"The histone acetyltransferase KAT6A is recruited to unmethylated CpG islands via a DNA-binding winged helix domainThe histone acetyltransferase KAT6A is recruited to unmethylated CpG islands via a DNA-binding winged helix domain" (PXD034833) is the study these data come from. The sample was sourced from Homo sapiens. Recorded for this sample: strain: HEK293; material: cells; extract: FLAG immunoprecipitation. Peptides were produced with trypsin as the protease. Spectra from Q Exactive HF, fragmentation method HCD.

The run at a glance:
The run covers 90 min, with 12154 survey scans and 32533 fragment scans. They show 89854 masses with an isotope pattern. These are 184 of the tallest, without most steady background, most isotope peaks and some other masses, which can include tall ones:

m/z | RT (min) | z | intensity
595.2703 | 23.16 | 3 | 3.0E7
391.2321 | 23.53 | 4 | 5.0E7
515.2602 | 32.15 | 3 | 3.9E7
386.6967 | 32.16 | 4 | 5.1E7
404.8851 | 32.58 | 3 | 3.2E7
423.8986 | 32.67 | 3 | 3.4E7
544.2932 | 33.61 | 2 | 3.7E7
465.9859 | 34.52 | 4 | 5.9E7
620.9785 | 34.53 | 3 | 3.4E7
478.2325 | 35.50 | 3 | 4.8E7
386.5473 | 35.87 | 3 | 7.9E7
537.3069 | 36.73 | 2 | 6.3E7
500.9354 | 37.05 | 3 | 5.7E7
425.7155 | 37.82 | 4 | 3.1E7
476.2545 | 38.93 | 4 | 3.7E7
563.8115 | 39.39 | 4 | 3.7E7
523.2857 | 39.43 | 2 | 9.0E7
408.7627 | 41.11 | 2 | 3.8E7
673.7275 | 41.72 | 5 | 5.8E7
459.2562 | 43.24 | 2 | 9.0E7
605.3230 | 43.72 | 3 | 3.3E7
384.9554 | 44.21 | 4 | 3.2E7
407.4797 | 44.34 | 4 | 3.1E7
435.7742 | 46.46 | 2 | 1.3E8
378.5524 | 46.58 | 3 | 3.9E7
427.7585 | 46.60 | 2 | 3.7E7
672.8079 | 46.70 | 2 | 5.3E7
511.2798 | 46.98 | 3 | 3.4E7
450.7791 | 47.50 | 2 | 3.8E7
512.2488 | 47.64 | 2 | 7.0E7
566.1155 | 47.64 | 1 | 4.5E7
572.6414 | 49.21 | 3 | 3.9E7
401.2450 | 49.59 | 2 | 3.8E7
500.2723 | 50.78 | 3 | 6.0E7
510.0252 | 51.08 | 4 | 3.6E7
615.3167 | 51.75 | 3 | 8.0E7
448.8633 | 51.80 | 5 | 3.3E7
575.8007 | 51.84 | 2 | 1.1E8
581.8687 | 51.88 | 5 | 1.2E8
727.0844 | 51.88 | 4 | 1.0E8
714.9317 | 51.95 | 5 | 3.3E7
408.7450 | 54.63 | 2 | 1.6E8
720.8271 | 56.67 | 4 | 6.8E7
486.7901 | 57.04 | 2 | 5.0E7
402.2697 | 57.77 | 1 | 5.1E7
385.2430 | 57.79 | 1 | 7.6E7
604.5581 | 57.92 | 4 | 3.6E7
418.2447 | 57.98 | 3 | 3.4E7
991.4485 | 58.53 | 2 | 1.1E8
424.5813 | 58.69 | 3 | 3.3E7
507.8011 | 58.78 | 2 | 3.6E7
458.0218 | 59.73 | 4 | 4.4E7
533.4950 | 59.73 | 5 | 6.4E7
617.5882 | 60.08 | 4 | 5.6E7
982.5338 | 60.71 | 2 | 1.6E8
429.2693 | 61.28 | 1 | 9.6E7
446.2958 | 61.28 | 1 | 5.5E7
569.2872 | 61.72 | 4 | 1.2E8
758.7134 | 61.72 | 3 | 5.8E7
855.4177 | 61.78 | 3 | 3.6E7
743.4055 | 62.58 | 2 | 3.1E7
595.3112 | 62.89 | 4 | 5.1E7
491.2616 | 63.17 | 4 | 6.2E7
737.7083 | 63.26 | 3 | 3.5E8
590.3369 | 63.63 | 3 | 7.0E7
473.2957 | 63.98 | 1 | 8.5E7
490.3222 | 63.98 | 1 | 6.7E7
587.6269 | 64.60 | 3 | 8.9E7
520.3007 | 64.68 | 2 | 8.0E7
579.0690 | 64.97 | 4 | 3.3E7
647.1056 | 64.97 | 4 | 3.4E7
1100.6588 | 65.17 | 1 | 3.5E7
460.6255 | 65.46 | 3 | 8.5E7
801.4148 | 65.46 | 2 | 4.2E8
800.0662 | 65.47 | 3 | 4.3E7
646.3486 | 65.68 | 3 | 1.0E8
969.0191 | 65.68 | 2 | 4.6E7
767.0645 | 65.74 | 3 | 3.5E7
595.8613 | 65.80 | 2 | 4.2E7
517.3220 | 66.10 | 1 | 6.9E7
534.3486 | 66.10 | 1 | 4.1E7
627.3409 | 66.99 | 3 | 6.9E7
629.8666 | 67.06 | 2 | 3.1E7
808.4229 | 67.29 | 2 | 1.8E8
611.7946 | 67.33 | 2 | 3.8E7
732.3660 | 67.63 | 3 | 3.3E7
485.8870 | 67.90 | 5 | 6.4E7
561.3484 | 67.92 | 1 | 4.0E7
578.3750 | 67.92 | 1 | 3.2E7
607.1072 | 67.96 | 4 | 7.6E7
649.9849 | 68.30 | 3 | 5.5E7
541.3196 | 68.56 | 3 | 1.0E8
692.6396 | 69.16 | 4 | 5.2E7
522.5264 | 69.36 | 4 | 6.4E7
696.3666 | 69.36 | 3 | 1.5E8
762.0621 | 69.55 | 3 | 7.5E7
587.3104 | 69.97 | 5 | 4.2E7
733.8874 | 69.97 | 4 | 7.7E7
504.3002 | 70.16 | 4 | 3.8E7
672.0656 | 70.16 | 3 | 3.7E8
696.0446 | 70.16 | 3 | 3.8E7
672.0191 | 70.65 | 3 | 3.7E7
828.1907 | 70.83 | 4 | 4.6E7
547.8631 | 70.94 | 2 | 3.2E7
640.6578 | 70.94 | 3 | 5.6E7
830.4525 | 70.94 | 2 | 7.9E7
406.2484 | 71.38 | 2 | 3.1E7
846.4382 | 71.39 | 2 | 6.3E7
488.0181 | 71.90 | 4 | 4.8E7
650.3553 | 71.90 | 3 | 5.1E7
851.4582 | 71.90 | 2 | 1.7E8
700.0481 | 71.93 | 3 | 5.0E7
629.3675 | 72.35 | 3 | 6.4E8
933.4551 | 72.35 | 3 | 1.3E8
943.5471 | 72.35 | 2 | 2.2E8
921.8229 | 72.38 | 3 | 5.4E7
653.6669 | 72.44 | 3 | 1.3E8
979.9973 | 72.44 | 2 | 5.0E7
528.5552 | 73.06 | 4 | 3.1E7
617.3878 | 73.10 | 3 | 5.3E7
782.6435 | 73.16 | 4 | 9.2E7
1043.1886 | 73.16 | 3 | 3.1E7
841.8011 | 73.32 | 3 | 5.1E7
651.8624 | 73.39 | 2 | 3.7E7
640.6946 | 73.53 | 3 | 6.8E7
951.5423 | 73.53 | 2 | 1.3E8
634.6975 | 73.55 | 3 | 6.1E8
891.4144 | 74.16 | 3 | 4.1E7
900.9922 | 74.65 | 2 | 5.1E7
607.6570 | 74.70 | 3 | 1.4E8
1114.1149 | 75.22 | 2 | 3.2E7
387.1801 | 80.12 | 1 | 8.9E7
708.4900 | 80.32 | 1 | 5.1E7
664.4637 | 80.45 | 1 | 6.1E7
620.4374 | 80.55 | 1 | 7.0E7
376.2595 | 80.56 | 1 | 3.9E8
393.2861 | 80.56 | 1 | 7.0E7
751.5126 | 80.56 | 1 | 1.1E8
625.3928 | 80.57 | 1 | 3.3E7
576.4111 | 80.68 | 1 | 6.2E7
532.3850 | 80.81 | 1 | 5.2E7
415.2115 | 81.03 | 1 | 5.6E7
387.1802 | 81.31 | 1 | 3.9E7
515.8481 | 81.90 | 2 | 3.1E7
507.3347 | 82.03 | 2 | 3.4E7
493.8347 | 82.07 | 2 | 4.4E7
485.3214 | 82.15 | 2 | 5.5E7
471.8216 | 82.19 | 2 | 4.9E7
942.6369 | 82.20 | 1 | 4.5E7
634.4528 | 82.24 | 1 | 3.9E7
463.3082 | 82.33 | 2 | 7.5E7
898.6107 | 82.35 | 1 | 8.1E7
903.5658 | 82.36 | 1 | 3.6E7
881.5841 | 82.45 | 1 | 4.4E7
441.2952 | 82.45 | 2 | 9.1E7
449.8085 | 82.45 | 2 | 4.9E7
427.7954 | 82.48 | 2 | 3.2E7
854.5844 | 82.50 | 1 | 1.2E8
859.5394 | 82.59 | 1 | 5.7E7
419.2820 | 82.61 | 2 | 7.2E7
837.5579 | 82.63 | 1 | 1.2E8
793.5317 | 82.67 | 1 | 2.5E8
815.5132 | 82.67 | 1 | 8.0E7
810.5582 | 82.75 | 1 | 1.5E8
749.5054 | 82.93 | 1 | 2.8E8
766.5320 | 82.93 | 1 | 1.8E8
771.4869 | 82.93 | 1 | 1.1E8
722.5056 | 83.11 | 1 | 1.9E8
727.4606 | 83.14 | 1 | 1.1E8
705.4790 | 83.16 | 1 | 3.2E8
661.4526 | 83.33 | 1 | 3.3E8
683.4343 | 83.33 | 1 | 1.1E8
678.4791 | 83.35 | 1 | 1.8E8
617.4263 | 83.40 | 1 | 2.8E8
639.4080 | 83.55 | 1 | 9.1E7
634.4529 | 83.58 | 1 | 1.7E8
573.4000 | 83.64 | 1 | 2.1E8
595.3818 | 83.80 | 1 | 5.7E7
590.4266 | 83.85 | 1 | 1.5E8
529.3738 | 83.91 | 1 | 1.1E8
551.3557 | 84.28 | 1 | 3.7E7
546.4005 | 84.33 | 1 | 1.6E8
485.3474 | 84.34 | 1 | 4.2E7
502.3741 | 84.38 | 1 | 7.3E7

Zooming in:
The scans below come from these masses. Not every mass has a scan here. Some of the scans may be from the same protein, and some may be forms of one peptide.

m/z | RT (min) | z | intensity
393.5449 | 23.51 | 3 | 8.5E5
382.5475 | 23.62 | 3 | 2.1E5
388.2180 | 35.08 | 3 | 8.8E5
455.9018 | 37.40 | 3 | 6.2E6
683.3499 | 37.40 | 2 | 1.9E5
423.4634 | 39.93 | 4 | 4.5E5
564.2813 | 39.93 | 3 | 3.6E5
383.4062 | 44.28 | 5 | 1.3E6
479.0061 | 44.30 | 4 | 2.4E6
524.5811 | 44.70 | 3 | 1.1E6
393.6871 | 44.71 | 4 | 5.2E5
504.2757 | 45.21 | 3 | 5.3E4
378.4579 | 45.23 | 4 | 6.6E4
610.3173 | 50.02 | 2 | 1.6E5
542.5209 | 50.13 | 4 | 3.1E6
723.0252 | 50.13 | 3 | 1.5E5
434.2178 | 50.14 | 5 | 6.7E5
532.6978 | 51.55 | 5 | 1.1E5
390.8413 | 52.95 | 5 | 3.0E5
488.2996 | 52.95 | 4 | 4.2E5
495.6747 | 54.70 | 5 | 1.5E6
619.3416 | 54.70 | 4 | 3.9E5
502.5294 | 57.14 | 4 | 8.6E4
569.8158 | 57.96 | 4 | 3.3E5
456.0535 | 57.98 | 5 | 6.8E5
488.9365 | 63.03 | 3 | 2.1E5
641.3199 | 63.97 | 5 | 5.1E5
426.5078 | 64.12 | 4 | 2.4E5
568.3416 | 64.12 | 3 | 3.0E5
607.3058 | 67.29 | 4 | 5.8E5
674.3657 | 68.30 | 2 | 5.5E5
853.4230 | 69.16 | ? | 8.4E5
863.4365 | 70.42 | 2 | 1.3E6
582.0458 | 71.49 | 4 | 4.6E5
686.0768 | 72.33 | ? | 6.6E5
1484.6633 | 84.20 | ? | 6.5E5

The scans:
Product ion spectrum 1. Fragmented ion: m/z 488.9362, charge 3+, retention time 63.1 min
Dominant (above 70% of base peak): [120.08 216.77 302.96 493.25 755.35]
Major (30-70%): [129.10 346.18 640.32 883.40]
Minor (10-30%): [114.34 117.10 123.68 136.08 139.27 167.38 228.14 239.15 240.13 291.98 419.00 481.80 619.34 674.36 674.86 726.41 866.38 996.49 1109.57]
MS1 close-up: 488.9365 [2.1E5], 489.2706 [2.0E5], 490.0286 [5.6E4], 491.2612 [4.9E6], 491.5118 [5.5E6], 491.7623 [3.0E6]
Peptide: VQKLLQDFFNGR [0.99]
Source protein: Heat shock 70 kDa protein 1A (HSPA1A, P0DMV8)
Explained peaks:
346.18 y(3)
493.25 y(4)
640.32 y(5)
755.35 y(6)
883.40 y(7)
996.49 y(8)
1109.57 y(9)
619.34 y(10)^2
228.14 b(2)
866.38 y(7)-NH3
674.36 y(11)-H2O^2
674.86 y(11)-NH3^2
120.08 immonium F

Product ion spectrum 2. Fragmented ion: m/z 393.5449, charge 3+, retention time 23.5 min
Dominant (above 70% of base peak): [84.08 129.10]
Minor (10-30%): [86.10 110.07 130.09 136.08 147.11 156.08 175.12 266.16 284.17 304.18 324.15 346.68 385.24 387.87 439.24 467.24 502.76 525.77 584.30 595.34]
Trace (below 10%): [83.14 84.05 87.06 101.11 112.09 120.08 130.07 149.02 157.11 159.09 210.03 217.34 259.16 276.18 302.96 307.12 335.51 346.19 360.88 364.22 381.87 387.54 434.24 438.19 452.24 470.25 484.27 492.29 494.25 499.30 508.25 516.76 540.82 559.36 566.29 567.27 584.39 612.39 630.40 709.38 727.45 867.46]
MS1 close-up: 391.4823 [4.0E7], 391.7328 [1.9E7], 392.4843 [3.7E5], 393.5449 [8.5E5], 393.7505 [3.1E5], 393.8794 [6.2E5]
Peptide: RFYKNWHK [0.99]
Source protein: Large ribosomal subunit protein uL3 (RPL3, P39023)
Explained peaks:
147.11 y(1)
284.17 y(2)
470.25 y(3)
584.30 y(4)
304.18 b(2)
467.24 b(3)
595.34 b(4)
709.38 b(5)
516.76 b(7)^2
129.10 y(1)-H2O
130.09 y(1)-NH3
266.16 y(2)-H2O
452.24 y(3)-H2O
567.27 y(4)-NH3
346.19 b(5)-H2O^2
346.68 b(5)-NH3^2
508.25 b(7)-NH3^2
276.18 a(2)
439.24 a(3)
387.54 parent-H2O^3
387.87 parent-NH3^3
438.19 internal-NWH
84.08 immonium K-NH3
87.06 immonium N
101.11 immonium K
110.07 immonium H
112.09 immonium R-NH3
120.08 immonium F
136.08 immonium Y
159.09 immonium W

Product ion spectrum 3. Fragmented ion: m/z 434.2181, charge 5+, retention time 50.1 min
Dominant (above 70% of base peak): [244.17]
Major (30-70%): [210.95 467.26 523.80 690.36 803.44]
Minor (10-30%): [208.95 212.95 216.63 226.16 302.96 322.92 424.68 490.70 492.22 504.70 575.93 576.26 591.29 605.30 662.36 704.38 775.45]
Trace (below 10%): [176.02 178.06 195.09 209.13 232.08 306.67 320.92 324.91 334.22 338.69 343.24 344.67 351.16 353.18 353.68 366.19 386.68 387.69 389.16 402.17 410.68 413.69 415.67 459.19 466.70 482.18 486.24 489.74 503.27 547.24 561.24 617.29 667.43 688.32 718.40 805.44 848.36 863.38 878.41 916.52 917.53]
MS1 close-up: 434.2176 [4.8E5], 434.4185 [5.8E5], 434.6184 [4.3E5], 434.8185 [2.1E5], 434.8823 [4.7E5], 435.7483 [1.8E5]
Peptide: HGKYMAC(cam)C(cam)LLYRGDVVPK [0.99]
Source protein: Tubulin alpha-1A chain (TUBA1A, Q71U36) (or a close relative)
Explained peaks:
244.17 y(2)
343.24 y(3)
467.26 y(8)^2
523.80 y(9)^2
195.09 b(2)
486.24 b(4)
617.29 b(5)
688.32 b(6)
344.67 b(6)^2
848.36 b(7)
424.68 b(7)^2
504.70 b(8)^2
561.24 b(9)^2
863.38 b(14)^2
575.93 b(14)^3
226.16 y(2)-H2O
415.67 b(7)-H2O^2
492.22 internal-YRGD
547.24 internal-C(cam)C(cam)LL
576.26 b(14)^3+i

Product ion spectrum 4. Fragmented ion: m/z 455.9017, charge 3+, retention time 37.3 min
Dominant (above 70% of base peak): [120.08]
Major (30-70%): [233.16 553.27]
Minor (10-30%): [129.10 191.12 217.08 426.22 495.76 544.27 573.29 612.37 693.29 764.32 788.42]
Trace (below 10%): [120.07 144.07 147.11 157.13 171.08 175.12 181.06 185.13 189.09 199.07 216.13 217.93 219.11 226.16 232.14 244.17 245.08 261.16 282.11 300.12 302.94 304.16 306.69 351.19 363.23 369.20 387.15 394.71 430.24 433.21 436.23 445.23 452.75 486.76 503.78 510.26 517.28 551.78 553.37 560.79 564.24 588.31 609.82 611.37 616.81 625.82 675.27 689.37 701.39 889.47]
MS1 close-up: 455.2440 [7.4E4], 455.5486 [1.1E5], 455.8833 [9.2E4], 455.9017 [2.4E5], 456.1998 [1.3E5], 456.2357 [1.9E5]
Peptide: FIDTTSKFGHGR [0.99]
Source protein: Large ribosomal subunit protein uL3 (RPL3, P39023) (or a close relative)
Explained peaks:
175.12 y(1)
232.14 y(2)
369.20 y(3)
426.22 y(4)
573.29 y(5)
701.39 y(6)
351.19 y(6)^2
788.42 y(7)
394.71 y(7)^2
889.47 y(8)
445.23 y(8)^2
495.76 y(9)^2
553.27 y(10)^2
609.82 y(11)^2
261.16 b(2)
436.23 y(8)-H2O^2
486.76 y(9)-H2O^2
544.27 y(10)-H2O^2
233.16 a(2)
171.08 internal-TS-H2O
189.09 internal-TS
199.07 internal-DT-H2O
216.13 internal-SK
217.08 internal-DT
120.08 immonium F

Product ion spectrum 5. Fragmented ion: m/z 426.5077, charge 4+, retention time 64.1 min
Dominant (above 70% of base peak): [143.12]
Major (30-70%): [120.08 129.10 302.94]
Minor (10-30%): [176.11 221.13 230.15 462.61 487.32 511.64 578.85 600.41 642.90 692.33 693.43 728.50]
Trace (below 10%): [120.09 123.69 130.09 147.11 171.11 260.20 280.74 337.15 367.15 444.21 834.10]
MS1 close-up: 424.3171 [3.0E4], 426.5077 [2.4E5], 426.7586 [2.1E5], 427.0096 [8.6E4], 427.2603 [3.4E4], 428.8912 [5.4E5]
Peptide: GIFTKEDALKLVQLK [0.99]
Source protein: Pyruvate dehydrogenase protein X component, mitochondrial (PDHX, O00330)
Explained peaks:
147.11 y(1)
260.20 y(2)
487.32 y(4)
600.41 y(5)
728.50 y(6)
578.85 y(10)^2
642.90 y(11)^2
693.43 y(12)^2
462.61 y(12)^3
511.64 y(13)^3
171.11 b(2)
129.10 y(1)-H2O
130.09 y(1)-NH3
143.12 a(2)
230.15 internal-TK
120.08 immonium F

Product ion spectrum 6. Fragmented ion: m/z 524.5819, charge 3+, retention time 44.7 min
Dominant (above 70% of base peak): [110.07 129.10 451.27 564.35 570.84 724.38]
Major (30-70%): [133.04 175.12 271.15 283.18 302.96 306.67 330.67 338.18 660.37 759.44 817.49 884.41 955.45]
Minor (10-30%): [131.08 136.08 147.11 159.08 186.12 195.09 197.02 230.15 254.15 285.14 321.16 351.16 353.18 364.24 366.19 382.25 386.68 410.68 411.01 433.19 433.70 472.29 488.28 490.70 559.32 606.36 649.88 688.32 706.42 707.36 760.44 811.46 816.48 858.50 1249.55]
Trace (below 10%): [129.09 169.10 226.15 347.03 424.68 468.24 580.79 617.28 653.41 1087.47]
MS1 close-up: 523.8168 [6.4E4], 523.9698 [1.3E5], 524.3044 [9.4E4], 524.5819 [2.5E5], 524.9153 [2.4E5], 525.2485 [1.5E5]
Relative to scan 3, this peptide measures about 595.33 Da lighter. The peaks in common include that scan's b(2), b(5), b(6) and b(7)^2.
Peptide: HGKYMAC(cam)C(cam)LLYR [0.99]
Source protein: Tubulin alpha-1A chain (TUBA1A, Q71U36) (or a close relative)
Explained peaks:
175.12 y(1)
338.18 y(2)
451.27 y(3)
564.35 y(4)
724.38 y(5)
884.41 y(6)
955.45 y(7)
1249.55 y(9)
195.09 b(2)
617.28 b(5)
688.32 b(6)
424.68 b(7)^2
321.16 y(2)-NH3
707.36 y(5)-NH3
468.24 b(4)-H2O
110.07 immonium H
133.04 immonium C(cam)
136.08 immonium Y

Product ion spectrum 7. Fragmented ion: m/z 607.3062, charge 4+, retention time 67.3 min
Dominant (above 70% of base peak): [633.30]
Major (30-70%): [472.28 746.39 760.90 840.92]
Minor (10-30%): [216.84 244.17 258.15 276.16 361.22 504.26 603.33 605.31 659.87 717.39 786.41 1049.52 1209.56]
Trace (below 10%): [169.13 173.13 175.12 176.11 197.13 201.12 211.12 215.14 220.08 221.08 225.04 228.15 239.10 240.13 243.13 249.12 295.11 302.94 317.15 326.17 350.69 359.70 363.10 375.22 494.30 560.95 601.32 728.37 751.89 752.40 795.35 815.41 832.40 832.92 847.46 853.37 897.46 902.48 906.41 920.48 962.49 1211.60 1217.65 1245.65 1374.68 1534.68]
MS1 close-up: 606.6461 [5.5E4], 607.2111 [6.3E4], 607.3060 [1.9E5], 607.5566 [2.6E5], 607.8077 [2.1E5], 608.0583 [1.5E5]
Peptide: ARFEELC(cam)SDLFRSTLEPVEK [0.99]
Source protein: Heat shock 70 kDa protein 1A (HSPA1A, P0DMV8) (or a close relative)
Explained peaks:
276.16 y(2)
472.28 y(4)
601.32 y(5)
902.48 y(8)
603.33 y(10)^2
659.87 y(11)^2
717.39 y(12)^2
760.90 y(13)^2
840.92 y(14)^2
560.95 y(14)^3
897.46 y(15)^2
228.15 b(2)
375.22 b(3)
504.26 b(4)
633.30 b(5)
317.15 b(5)^2
746.39 b(6)
906.41 b(7)
258.15 y(2)-H2O
751.89 y(13)-H2O^2
832.40 y(14)-NH3^2
211.12 b(2)-NH3
728.37 b(6)-H2O
605.31 a(5)
169.13 internal-PV-CO
197.13 internal-PV
215.14 internal-TL
243.13 internal-EL
326.17 internal-EPV
363.10 internal-C(cam)SD
752.40 y(13)-H2O^2+i

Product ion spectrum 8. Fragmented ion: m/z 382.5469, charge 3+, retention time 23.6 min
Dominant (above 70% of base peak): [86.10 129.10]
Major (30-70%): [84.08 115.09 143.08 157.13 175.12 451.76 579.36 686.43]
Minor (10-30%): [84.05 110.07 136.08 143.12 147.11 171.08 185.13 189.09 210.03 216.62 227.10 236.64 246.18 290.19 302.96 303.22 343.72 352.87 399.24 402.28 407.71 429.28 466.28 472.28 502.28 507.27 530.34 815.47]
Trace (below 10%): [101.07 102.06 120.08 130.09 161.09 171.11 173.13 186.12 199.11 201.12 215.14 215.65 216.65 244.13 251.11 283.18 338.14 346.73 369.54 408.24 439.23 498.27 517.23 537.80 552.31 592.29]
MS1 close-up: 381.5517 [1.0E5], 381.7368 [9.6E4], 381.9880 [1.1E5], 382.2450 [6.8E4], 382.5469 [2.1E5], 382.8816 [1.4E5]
Peptide: AATSEGVQVKR [0.99]
Source protein: Methyl-CpG-binding protein 2 (MECP2, P51608)
Explained peaks:
175.12 y(1)
303.22 y(2)
402.28 y(3)
530.34 y(4)
686.43 y(6)
343.72 y(6)^2
815.47 y(7)
408.24 y(7)^2
451.76 y(8)^2
502.28 y(9)^2
537.80 y(10)^2
143.08 b(2)
244.13 b(3)
517.23 b(6)
399.24 y(7)-H2O^2
115.09 a(2)
84.05 immonium E-H2O
84.08 immonium K-NH3
101.07 immonium Q
102.06 immonium E

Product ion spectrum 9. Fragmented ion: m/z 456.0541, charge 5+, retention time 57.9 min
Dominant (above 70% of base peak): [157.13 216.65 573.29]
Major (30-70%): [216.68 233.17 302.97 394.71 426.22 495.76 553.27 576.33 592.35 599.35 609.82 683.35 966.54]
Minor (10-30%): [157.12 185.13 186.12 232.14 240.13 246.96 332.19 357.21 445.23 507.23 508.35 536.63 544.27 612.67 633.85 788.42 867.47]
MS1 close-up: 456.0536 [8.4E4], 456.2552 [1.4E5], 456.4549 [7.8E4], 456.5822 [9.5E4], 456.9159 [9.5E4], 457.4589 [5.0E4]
Compared with scan 4, this peptide measures about 910.55 Da heavier. Shared peaks include scan 4's y(2), y(4), y(5), y(7), y(7)^2, y(9)^2, y(10)^2 and y(11)^2.
Peptide: ALEKIDLKFIDTTSKFGHGR [0.90]
Source protein: Large ribosomal subunit protein uL3 (RPL3, P39023)
Explained peaks:
232.14 y(2)
426.22 y(4)
573.29 y(5)
788.42 y(7)
394.71 y(7)^2
495.76 y(9)^2
553.27 y(10)^2
609.82 y(11)^2
683.35 y(12)^2
185.13 b(2)
544.27 y(10)-H2O^2
157.13 a(2)
357.21 internal-KID

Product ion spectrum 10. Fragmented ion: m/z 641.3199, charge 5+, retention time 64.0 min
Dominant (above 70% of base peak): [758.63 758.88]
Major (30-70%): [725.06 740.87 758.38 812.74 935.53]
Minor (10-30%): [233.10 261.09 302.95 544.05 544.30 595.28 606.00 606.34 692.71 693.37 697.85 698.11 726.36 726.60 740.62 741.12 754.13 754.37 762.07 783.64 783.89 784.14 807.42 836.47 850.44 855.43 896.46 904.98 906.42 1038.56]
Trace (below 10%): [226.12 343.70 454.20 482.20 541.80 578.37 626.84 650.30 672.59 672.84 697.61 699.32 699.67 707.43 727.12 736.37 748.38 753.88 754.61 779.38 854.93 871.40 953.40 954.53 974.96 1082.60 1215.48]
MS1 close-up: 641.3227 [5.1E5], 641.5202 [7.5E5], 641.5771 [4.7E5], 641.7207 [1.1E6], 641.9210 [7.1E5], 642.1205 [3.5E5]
Peptide: ATAGDTHLGGEDFDNRLVNHFVEEFKRK [0.90]
Source protein: Heat shock 70 kDa protein 1A (HSPA1A, P0DMV8)
Explained peaks:
578.37 y(4)
707.43 y(5)
836.47 y(6)
935.53 y(7)
1082.60 y(8)
541.80 y(8)^2
606.00 y(14)^3
693.37 y(16)^3
812.74 y(20)^3
850.44 y(21)^3
226.12 b(3)-H2O
606.34 y(14)^3+i

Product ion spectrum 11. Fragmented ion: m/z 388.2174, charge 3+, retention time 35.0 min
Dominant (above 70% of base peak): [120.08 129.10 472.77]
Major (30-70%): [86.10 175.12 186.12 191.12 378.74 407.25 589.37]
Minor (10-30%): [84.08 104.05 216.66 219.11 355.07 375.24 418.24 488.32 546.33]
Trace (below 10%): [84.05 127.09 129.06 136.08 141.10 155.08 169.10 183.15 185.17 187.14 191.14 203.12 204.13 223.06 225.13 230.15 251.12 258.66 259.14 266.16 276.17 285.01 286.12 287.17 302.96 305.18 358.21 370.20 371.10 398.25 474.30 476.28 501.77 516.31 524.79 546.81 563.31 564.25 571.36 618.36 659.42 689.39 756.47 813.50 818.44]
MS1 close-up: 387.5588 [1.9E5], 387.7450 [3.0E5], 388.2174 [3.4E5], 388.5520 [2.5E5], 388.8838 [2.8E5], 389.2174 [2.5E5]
Peptide: AFMGPLKKDR [0.99]
Source protein: Large ribosomal subunit protein uL3 (RPL3, P39023)
Explained peaks:
175.12 y(1)
418.24 y(3)
659.42 y(5)
756.47 y(6)
378.74 y(6)^2
813.50 y(7)
407.25 y(7)^2
472.77 y(8)^2
219.11 b(2)
398.25 y(7)-H2O^2
191.12 a(2)
127.09 internal-GP-CO
155.08 internal-GP
286.12 internal-MGP
84.08 immonium K-NH3
86.10 immonium L/I
104.05 immonium M
120.08 immonium F

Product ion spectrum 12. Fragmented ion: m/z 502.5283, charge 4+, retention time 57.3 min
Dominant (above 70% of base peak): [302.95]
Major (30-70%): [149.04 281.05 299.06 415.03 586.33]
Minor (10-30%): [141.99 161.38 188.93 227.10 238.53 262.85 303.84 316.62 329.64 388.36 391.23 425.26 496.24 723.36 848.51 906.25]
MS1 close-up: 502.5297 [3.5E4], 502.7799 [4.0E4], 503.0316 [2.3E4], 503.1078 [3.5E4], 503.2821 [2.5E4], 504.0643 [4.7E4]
Peptide: MQHVVQLPPEPVQVLHR [0.90]
Source protein: DNA-binding protein SATB2 (SATB2, Q9UPW6)
Explained peaks:
425.26 y(3)
848.51 y(7)
586.33 y(10)^2
391.23 y(10)^3
496.24 b(4)
723.36 b(6)

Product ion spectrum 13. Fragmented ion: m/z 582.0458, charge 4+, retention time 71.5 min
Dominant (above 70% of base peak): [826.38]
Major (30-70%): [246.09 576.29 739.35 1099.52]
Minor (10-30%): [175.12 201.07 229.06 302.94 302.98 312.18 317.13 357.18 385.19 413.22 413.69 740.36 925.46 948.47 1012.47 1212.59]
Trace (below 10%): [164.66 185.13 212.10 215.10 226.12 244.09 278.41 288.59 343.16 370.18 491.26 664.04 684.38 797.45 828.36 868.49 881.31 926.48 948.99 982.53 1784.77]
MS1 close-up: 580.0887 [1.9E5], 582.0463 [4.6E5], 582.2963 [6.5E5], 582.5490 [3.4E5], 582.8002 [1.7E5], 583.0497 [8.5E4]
Peptide: MNALNEVNKVISSVSYYTHR [0.99]
Source protein: Ubiquitin carboxyl-terminal hydrolase 9X (USP9X, Q93008)
Explained peaks:
175.12 y(1)
312.18 y(2)
413.22 y(3)
576.29 y(4)
739.35 y(5)
370.18 y(5)^2
826.38 y(6)
413.69 y(6)^2
925.46 y(7)
1012.47 y(8)
1099.52 y(9)
1212.59 y(10)
948.47 y(16)^2
246.09 b(2)
317.13 b(3)
229.06 b(2)-NH3
185.13 internal-AL
244.09 internal-NE
343.16 internal-NEV
357.18 internal-LNE

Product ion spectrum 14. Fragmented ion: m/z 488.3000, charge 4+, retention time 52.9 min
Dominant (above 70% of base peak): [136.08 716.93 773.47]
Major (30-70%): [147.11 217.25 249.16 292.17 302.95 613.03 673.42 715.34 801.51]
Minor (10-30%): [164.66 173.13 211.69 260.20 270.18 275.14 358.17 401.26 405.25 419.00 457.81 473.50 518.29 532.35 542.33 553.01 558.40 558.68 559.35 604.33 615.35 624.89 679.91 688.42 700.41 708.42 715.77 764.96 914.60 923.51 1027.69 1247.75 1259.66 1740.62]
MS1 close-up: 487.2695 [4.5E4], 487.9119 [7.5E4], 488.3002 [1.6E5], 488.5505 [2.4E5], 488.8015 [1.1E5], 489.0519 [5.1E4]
Peptide: IYKIGQGYLIKDGKLIK [0.99]
Source protein: Large ribosomal subunit protein uL3 (RPL3, P39023)
Explained peaks:
147.11 y(1)
260.20 y(2)
558.40 y(5)
673.42 y(6)
801.51 y(7)
401.26 y(7)^2
914.60 y(8)
457.81 y(8)^2
1027.69 y(9)
1247.75 y(11)
688.42 y(12)^2
716.93 y(13)^2
773.47 y(14)^2
558.68 y(15)^3
613.03 y(16)^3
405.25 b(3)
923.51 b(8)
679.91 y(12)-NH3^2
708.42 y(13)-NH3^2
764.96 y(14)-NH3^2
249.16 a(2)
292.17 internal-YK
136.08 immonium Y

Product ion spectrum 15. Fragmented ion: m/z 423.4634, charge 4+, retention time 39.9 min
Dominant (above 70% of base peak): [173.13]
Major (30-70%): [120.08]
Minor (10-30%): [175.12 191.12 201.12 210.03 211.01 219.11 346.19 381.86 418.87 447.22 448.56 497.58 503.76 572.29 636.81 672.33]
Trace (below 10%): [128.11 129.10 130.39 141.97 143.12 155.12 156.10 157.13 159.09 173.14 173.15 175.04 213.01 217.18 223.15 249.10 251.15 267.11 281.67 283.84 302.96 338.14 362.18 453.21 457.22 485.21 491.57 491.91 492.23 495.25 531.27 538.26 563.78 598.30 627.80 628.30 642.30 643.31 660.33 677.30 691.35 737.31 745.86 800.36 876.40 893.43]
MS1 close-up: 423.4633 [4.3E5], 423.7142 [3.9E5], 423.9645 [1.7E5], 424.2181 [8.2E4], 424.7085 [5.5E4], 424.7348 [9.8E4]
Peptide: TVFAEHISDECKRR [0.99]
Source protein: Large ribosomal subunit protein uL3 (RPL3, P39023)
Explained peaks:
175.12 y(1)
281.67 y(4)^2
346.19 y(5)^2
893.43 y(7)
447.22 y(7)^2
503.76 y(8)^2
572.29 y(9)^2
381.86 y(9)^3
636.81 y(10)^2
672.33 y(11)^2
448.56 y(11)^3
745.86 y(12)^2
497.58 y(12)^3
201.12 b(2)
876.40 y(7)-NH3
495.25 y(8)-NH3^2
563.78 y(9)-NH3^2
627.80 y(10)-H2O^2
628.30 y(10)-NH3^2
173.13 a(2)
191.12 internal-FA-CO
219.11 internal-FA
223.15 internal-HI-CO
249.10 internal-EH-H2O
251.15 internal-HI
267.11 internal-EH
338.14 internal-AEH
453.21 internal-HISD
485.21 internal-FAEH
120.08 immonium F

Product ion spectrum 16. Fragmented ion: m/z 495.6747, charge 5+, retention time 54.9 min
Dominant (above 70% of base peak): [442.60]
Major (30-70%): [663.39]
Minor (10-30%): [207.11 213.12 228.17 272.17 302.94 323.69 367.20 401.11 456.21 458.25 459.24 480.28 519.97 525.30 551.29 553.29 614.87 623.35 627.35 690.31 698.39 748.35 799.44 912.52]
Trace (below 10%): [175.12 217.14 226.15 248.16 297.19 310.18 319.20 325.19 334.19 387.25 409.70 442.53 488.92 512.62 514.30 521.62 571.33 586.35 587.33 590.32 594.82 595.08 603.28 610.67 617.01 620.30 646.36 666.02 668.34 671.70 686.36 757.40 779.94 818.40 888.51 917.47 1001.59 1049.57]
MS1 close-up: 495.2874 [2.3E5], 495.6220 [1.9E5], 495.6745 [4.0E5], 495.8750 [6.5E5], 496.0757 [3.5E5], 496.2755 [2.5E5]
Peptide: VKSFPKDDPSKPVHLTAFLGYK [0.99]
Source protein: Large ribosomal subunit protein uL3 (RPL3, P39023)
Explained peaks:
310.18 y(2)
367.20 y(3)
480.28 y(4)
627.35 y(5)
698.39 y(6)
799.44 y(7)
912.52 y(8)
1049.57 y(9)
525.30 y(9)^2
623.35 y(11)^2
519.97 y(14)^3
671.70 y(18)^3
228.17 b(2)
917.47 b(8)
459.24 b(8)^2
551.29 b(10)^2
521.62 b(14)^3
297.19 b(3)-H2O
334.19 internal-PVH
456.21 internal-PKDD
646.36 internal-PSKPVH

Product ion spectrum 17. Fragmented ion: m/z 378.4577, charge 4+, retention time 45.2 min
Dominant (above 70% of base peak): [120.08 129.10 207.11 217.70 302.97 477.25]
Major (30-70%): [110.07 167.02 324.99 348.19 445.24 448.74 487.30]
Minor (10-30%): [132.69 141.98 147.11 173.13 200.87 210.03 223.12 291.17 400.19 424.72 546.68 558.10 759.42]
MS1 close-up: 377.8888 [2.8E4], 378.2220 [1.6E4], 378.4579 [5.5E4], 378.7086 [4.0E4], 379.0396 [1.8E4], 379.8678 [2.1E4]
Peptide: NRELFVHGLPGSGK [0.99]
Source protein: Schlafen family member 11 (SLFN11, Q7Z7L1) (or a close relative)
Explained peaks:
147.11 y(1)
291.17 y(3)
348.19 y(4)
445.24 y(5)
223.12 y(5)^2
400.19 b(3)
759.42 b(6)
448.74 b(7)^2
477.25 b(8)^2
129.10 y(1)-H2O
110.07 immonium H
120.08 immonium F

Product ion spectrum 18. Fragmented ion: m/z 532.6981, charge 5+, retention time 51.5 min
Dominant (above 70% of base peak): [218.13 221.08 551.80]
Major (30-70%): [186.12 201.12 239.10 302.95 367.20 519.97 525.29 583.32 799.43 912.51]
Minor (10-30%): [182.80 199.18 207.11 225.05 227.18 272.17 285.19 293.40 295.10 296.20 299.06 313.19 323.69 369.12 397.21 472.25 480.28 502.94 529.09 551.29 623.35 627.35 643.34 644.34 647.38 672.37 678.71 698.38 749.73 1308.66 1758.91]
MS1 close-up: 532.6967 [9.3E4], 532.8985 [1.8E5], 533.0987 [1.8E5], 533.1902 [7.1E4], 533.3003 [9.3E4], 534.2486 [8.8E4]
Against scan 16, the neutral mass is about 185.12 Da heavier. Shared peaks include that scan's y(4), y(5), y(6), y(7), y(8), y(9)^2, y(11)^2 and y(14)^3. Moved by the same mass, divided by the ion's charge: that scan's b(8)^2 to 551.80 (b(10)^2 here), b(14)^3 to 583.32 (b(16)^3 here).
Peptide: GKVKSFPKDDPSKPVHLTAFLGYK [0.99]
Source protein: Large ribosomal subunit protein uL3 (RPL3, P39023)
Explained peaks:
367.20 y(3)
480.28 y(4)
627.35 y(5)
698.38 y(6)
799.43 y(7)
912.51 y(8)
525.29 y(9)^2
623.35 y(11)^2
519.97 y(14)^3
749.73 y(20)^3
186.12 b(2)
285.19 b(3)
647.38 b(6)
551.80 b(10)^2
472.25 b(13)^3
583.32 b(16)^3
529.09 parent-H2O^5
313.19 internal-PSK

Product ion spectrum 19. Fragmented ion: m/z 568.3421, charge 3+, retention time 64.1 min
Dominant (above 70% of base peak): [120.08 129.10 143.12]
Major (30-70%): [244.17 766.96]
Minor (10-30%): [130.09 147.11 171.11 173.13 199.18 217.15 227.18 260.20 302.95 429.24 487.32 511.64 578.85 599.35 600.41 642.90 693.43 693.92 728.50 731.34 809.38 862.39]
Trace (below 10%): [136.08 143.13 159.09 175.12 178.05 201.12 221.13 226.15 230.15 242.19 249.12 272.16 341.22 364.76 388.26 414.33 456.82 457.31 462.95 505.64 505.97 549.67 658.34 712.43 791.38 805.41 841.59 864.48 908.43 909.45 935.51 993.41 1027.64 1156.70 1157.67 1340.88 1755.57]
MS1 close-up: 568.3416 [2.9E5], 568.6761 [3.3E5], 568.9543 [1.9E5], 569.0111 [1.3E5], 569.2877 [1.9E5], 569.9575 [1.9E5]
Same neutral mass as scan 5, at another charge and at about the same time. The peaks in common include that scan's y(2), y(4), y(5), y(6), y(10)^2, y(11)^2, y(12)^2 and y(13)^3.
Peptide: GIFTKEDALKLVQLK [0.99]
Source protein: Pyruvate dehydrogenase protein X component, mitochondrial (PDHX, O00330)
Explained peaks:
147.11 y(1)
260.20 y(2)
388.26 y(3)
487.32 y(4)
244.17 y(4)^2
600.41 y(5)
728.50 y(6)
364.76 y(6)^2
841.59 y(7)
456.82 y(8)^2
1027.64 y(9)
1156.70 y(10)
578.85 y(10)^2
642.90 y(11)^2
693.43 y(12)^2
766.96 y(13)^2
511.64 y(13)^3
171.11 b(2)
129.10 y(1)-H2O
130.09 y(1)-NH3
242.19 y(2)-H2O
143.12 a(2)
221.13 internal-FT-CO
230.15 internal-TK
249.12 internal-FT
341.22 internal-LVQ
120.08 immonium F

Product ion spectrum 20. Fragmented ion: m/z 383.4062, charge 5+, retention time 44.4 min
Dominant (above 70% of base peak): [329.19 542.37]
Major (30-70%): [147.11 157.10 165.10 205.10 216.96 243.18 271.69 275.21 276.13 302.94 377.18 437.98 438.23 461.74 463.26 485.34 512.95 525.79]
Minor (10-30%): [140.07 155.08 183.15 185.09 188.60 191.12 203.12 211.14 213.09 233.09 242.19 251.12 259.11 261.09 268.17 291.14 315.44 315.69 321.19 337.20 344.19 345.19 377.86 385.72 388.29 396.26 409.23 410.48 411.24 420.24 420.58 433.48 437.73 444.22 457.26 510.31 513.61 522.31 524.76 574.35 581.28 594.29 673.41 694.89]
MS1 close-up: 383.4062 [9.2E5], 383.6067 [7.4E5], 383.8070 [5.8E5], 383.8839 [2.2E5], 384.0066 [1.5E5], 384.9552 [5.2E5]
Peptide: FQTMEEKKAFMGPLKK [0.99]
Source protein: Large ribosomal subunit protein uL3 (RPL3, P39023)
Explained peaks:
147.11 y(1)
275.21 y(2)
388.29 y(3)
485.34 y(4)
243.18 y(4)^2
542.37 y(5)
271.69 y(5)^2
673.41 y(6)
337.20 y(6)^2
510.31 y(9)^2
574.35 y(10)^2
512.95 y(13)^3
276.13 b(2)
377.18 b(3)
259.11 b(2)-NH3
268.17 internal-GPL
396.26 internal-GPLK

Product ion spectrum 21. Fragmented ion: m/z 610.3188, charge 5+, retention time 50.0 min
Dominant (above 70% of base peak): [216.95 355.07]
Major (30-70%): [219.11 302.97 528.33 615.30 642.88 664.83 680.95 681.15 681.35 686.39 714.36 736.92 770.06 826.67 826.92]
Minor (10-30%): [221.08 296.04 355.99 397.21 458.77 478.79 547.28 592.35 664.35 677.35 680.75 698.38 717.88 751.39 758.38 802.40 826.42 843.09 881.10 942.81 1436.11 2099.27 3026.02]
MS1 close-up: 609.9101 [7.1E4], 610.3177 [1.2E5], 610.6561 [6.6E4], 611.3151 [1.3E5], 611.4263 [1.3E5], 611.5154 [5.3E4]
Peptide: MPFQTSPGGKAEGGGATTSTQVMVIKRPGR with an M+1 precursor [0.60]
Source protein: Methyl-CpG-binding protein 2 (MECP2, P51608), if the peptide is right
Explained peaks:
478.79 y(8)^2
528.33 y(9)^2
592.35 y(10)^2
642.88 y(11)^2
686.39 y(12)^2
736.92 y(13)^2

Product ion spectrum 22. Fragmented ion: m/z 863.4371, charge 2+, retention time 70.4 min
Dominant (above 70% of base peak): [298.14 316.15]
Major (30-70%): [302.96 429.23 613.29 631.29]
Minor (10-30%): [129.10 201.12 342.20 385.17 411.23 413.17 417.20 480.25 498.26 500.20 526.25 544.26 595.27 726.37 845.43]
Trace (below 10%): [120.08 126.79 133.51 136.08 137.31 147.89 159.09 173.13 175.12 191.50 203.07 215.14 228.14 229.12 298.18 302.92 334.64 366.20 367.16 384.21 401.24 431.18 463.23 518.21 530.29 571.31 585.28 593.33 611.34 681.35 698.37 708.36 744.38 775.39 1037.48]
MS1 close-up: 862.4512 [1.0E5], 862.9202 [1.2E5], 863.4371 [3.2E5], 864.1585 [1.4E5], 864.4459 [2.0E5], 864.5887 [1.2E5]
Peptide: no confident match

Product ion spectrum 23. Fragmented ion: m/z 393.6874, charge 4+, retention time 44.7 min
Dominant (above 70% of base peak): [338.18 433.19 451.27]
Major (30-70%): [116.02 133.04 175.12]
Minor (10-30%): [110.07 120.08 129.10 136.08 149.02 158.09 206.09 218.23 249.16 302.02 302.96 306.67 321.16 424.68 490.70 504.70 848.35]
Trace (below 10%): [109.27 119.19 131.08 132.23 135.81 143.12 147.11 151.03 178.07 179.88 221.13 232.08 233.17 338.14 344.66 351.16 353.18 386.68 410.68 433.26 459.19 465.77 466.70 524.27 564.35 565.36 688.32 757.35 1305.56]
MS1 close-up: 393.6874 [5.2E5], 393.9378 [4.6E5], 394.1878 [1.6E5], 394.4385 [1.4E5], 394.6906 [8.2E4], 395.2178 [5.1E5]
Same neutral mass as scan 6, at another charge and at about the same time. Shared peaks include scan 6's b(6), b(7)^2, y(1), y(2), y(3) and y(4).
Peptide: HGKYMAC(cam)C(cam)LLYR [0.99]
Source protein: Tubulin alpha-1A chain (TUBA1A, Q71U36) (or a close relative)
Explained peaks:
175.12 y(1)
338.18 y(2)
451.27 y(3)
564.35 y(4)
688.32 b(6)
344.66 b(6)^2
848.35 b(7)
424.68 b(7)^2
504.70 b(8)^2
158.09 y(1)-NH3
321.16 y(2)-NH3
433.26 y(3)-H2O
232.08 internal-AC(cam)
110.07 immonium H
133.04 immonium C(cam)
136.08 immonium Y

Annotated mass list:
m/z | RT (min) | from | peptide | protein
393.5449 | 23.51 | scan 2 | RFYKNWHK | RPL3
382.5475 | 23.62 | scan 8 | AATSEGVQVKR | MECP2
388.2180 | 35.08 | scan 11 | AFMGPLKKDR | RPL3
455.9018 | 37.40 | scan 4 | FIDTTSKFGHGR | RPL3 (or a close relative)
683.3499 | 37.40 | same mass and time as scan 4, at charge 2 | FIDTTSKFGHGR | RPL3 (or a close relative)
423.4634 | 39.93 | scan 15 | TVFAEHISDECKRR | RPL3
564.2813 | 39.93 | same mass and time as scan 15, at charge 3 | TVFAEHISDECKRR | RPL3
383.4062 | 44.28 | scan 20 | FQTMEEKKAFMGPLKK | RPL3
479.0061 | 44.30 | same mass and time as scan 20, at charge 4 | FQTMEEKKAFMGPLKK | RPL3
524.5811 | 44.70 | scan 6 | HGKYMAC(cam)C(cam)LLYR | TUBA1A (or a close relative)
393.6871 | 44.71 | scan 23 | HGKYMAC(cam)C(cam)LLYR | TUBA1A (or a close relative)
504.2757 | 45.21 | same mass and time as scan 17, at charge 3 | NRELFVHGLPGSGK | SLFN11 (or a close relative)
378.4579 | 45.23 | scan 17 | NRELFVHGLPGSGK | SLFN11 (or a close relative)
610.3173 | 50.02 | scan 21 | MPFQTSPGGKAEGGGATTSTQVMVIKRPGR with an M+1 precursor (uncertain) | MECP2, if the peptide is right
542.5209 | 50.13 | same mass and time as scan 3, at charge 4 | HGKYMAC(cam)C(cam)LLYRGDVVPK | TUBA1A (or a close relative)
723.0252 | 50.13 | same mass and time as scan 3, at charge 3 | HGKYMAC(cam)C(cam)LLYRGDVVPK | TUBA1A (or a close relative)
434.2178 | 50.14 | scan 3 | HGKYMAC(cam)C(cam)LLYRGDVVPK | TUBA1A (or a close relative)
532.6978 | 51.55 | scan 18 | GKVKSFPKDDPSKPVHLTAFLGYK | RPL3
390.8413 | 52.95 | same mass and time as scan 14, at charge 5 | IYKIGQGYLIKDGKLIK | RPL3
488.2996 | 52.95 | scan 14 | IYKIGQGYLIKDGKLIK | RPL3
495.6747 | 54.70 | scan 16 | VKSFPKDDPSKPVHLTAFLGYK | RPL3
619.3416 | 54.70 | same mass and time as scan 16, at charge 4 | VKSFPKDDPSKPVHLTAFLGYK | RPL3
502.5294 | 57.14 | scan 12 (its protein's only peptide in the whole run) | MQHVVQLPPEPVQVLHR | SATB2 (rests on one peptide)
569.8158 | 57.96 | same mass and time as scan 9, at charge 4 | ALEKIDLKFIDTTSKFGHGR | RPL3
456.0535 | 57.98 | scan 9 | ALEKIDLKFIDTTSKFGHGR | RPL3
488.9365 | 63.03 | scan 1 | VQKLLQDFFNGR | HSPA1A
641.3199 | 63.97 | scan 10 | ATAGDTHLGGEDFDNRLVNHFVEEFKRK | HSPA1A
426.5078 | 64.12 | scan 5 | GIFTKEDALKLVQLK | PDHX
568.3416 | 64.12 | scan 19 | GIFTKEDALKLVQLK | PDHX
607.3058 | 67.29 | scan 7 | ARFEELC(cam)SDLFRSTLEPVEK | HSPA1A (or a close relative)
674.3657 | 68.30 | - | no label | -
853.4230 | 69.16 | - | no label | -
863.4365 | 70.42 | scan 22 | no label | -
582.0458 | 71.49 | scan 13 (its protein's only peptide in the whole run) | MNALNEVNKVISSVSYYTHR | USP9X (rests on one peptide)
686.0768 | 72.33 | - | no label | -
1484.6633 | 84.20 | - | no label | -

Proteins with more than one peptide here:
- Scans 1, 7 and 10: 3 peptides of Heat shock 70 kDa protein 1A (HSPA1A, P0DMV8). These scans cover residues 221-248, 300-319 and 346-357 of its 641 residues. 1 of the peptides could also come from a close relative.
- Scans 2, 4, 9, 11, 14, 15, 16, 18 and 20: 9 peptides of Large ribosomal subunit protein uL3 (RPL3, P39023). These scans cover residues 27-50, 104-124, 284-300 and 359-396 of its 403 residues. 1 of the peptides could also come from a close relative.
- Scans 3, 6 and 23: 2 peptides of Tubulin alpha-1A chain (TUBA1A, Q71U36). These scans cover residues 309-326 of its 451 residues. Each could also come from a close relative.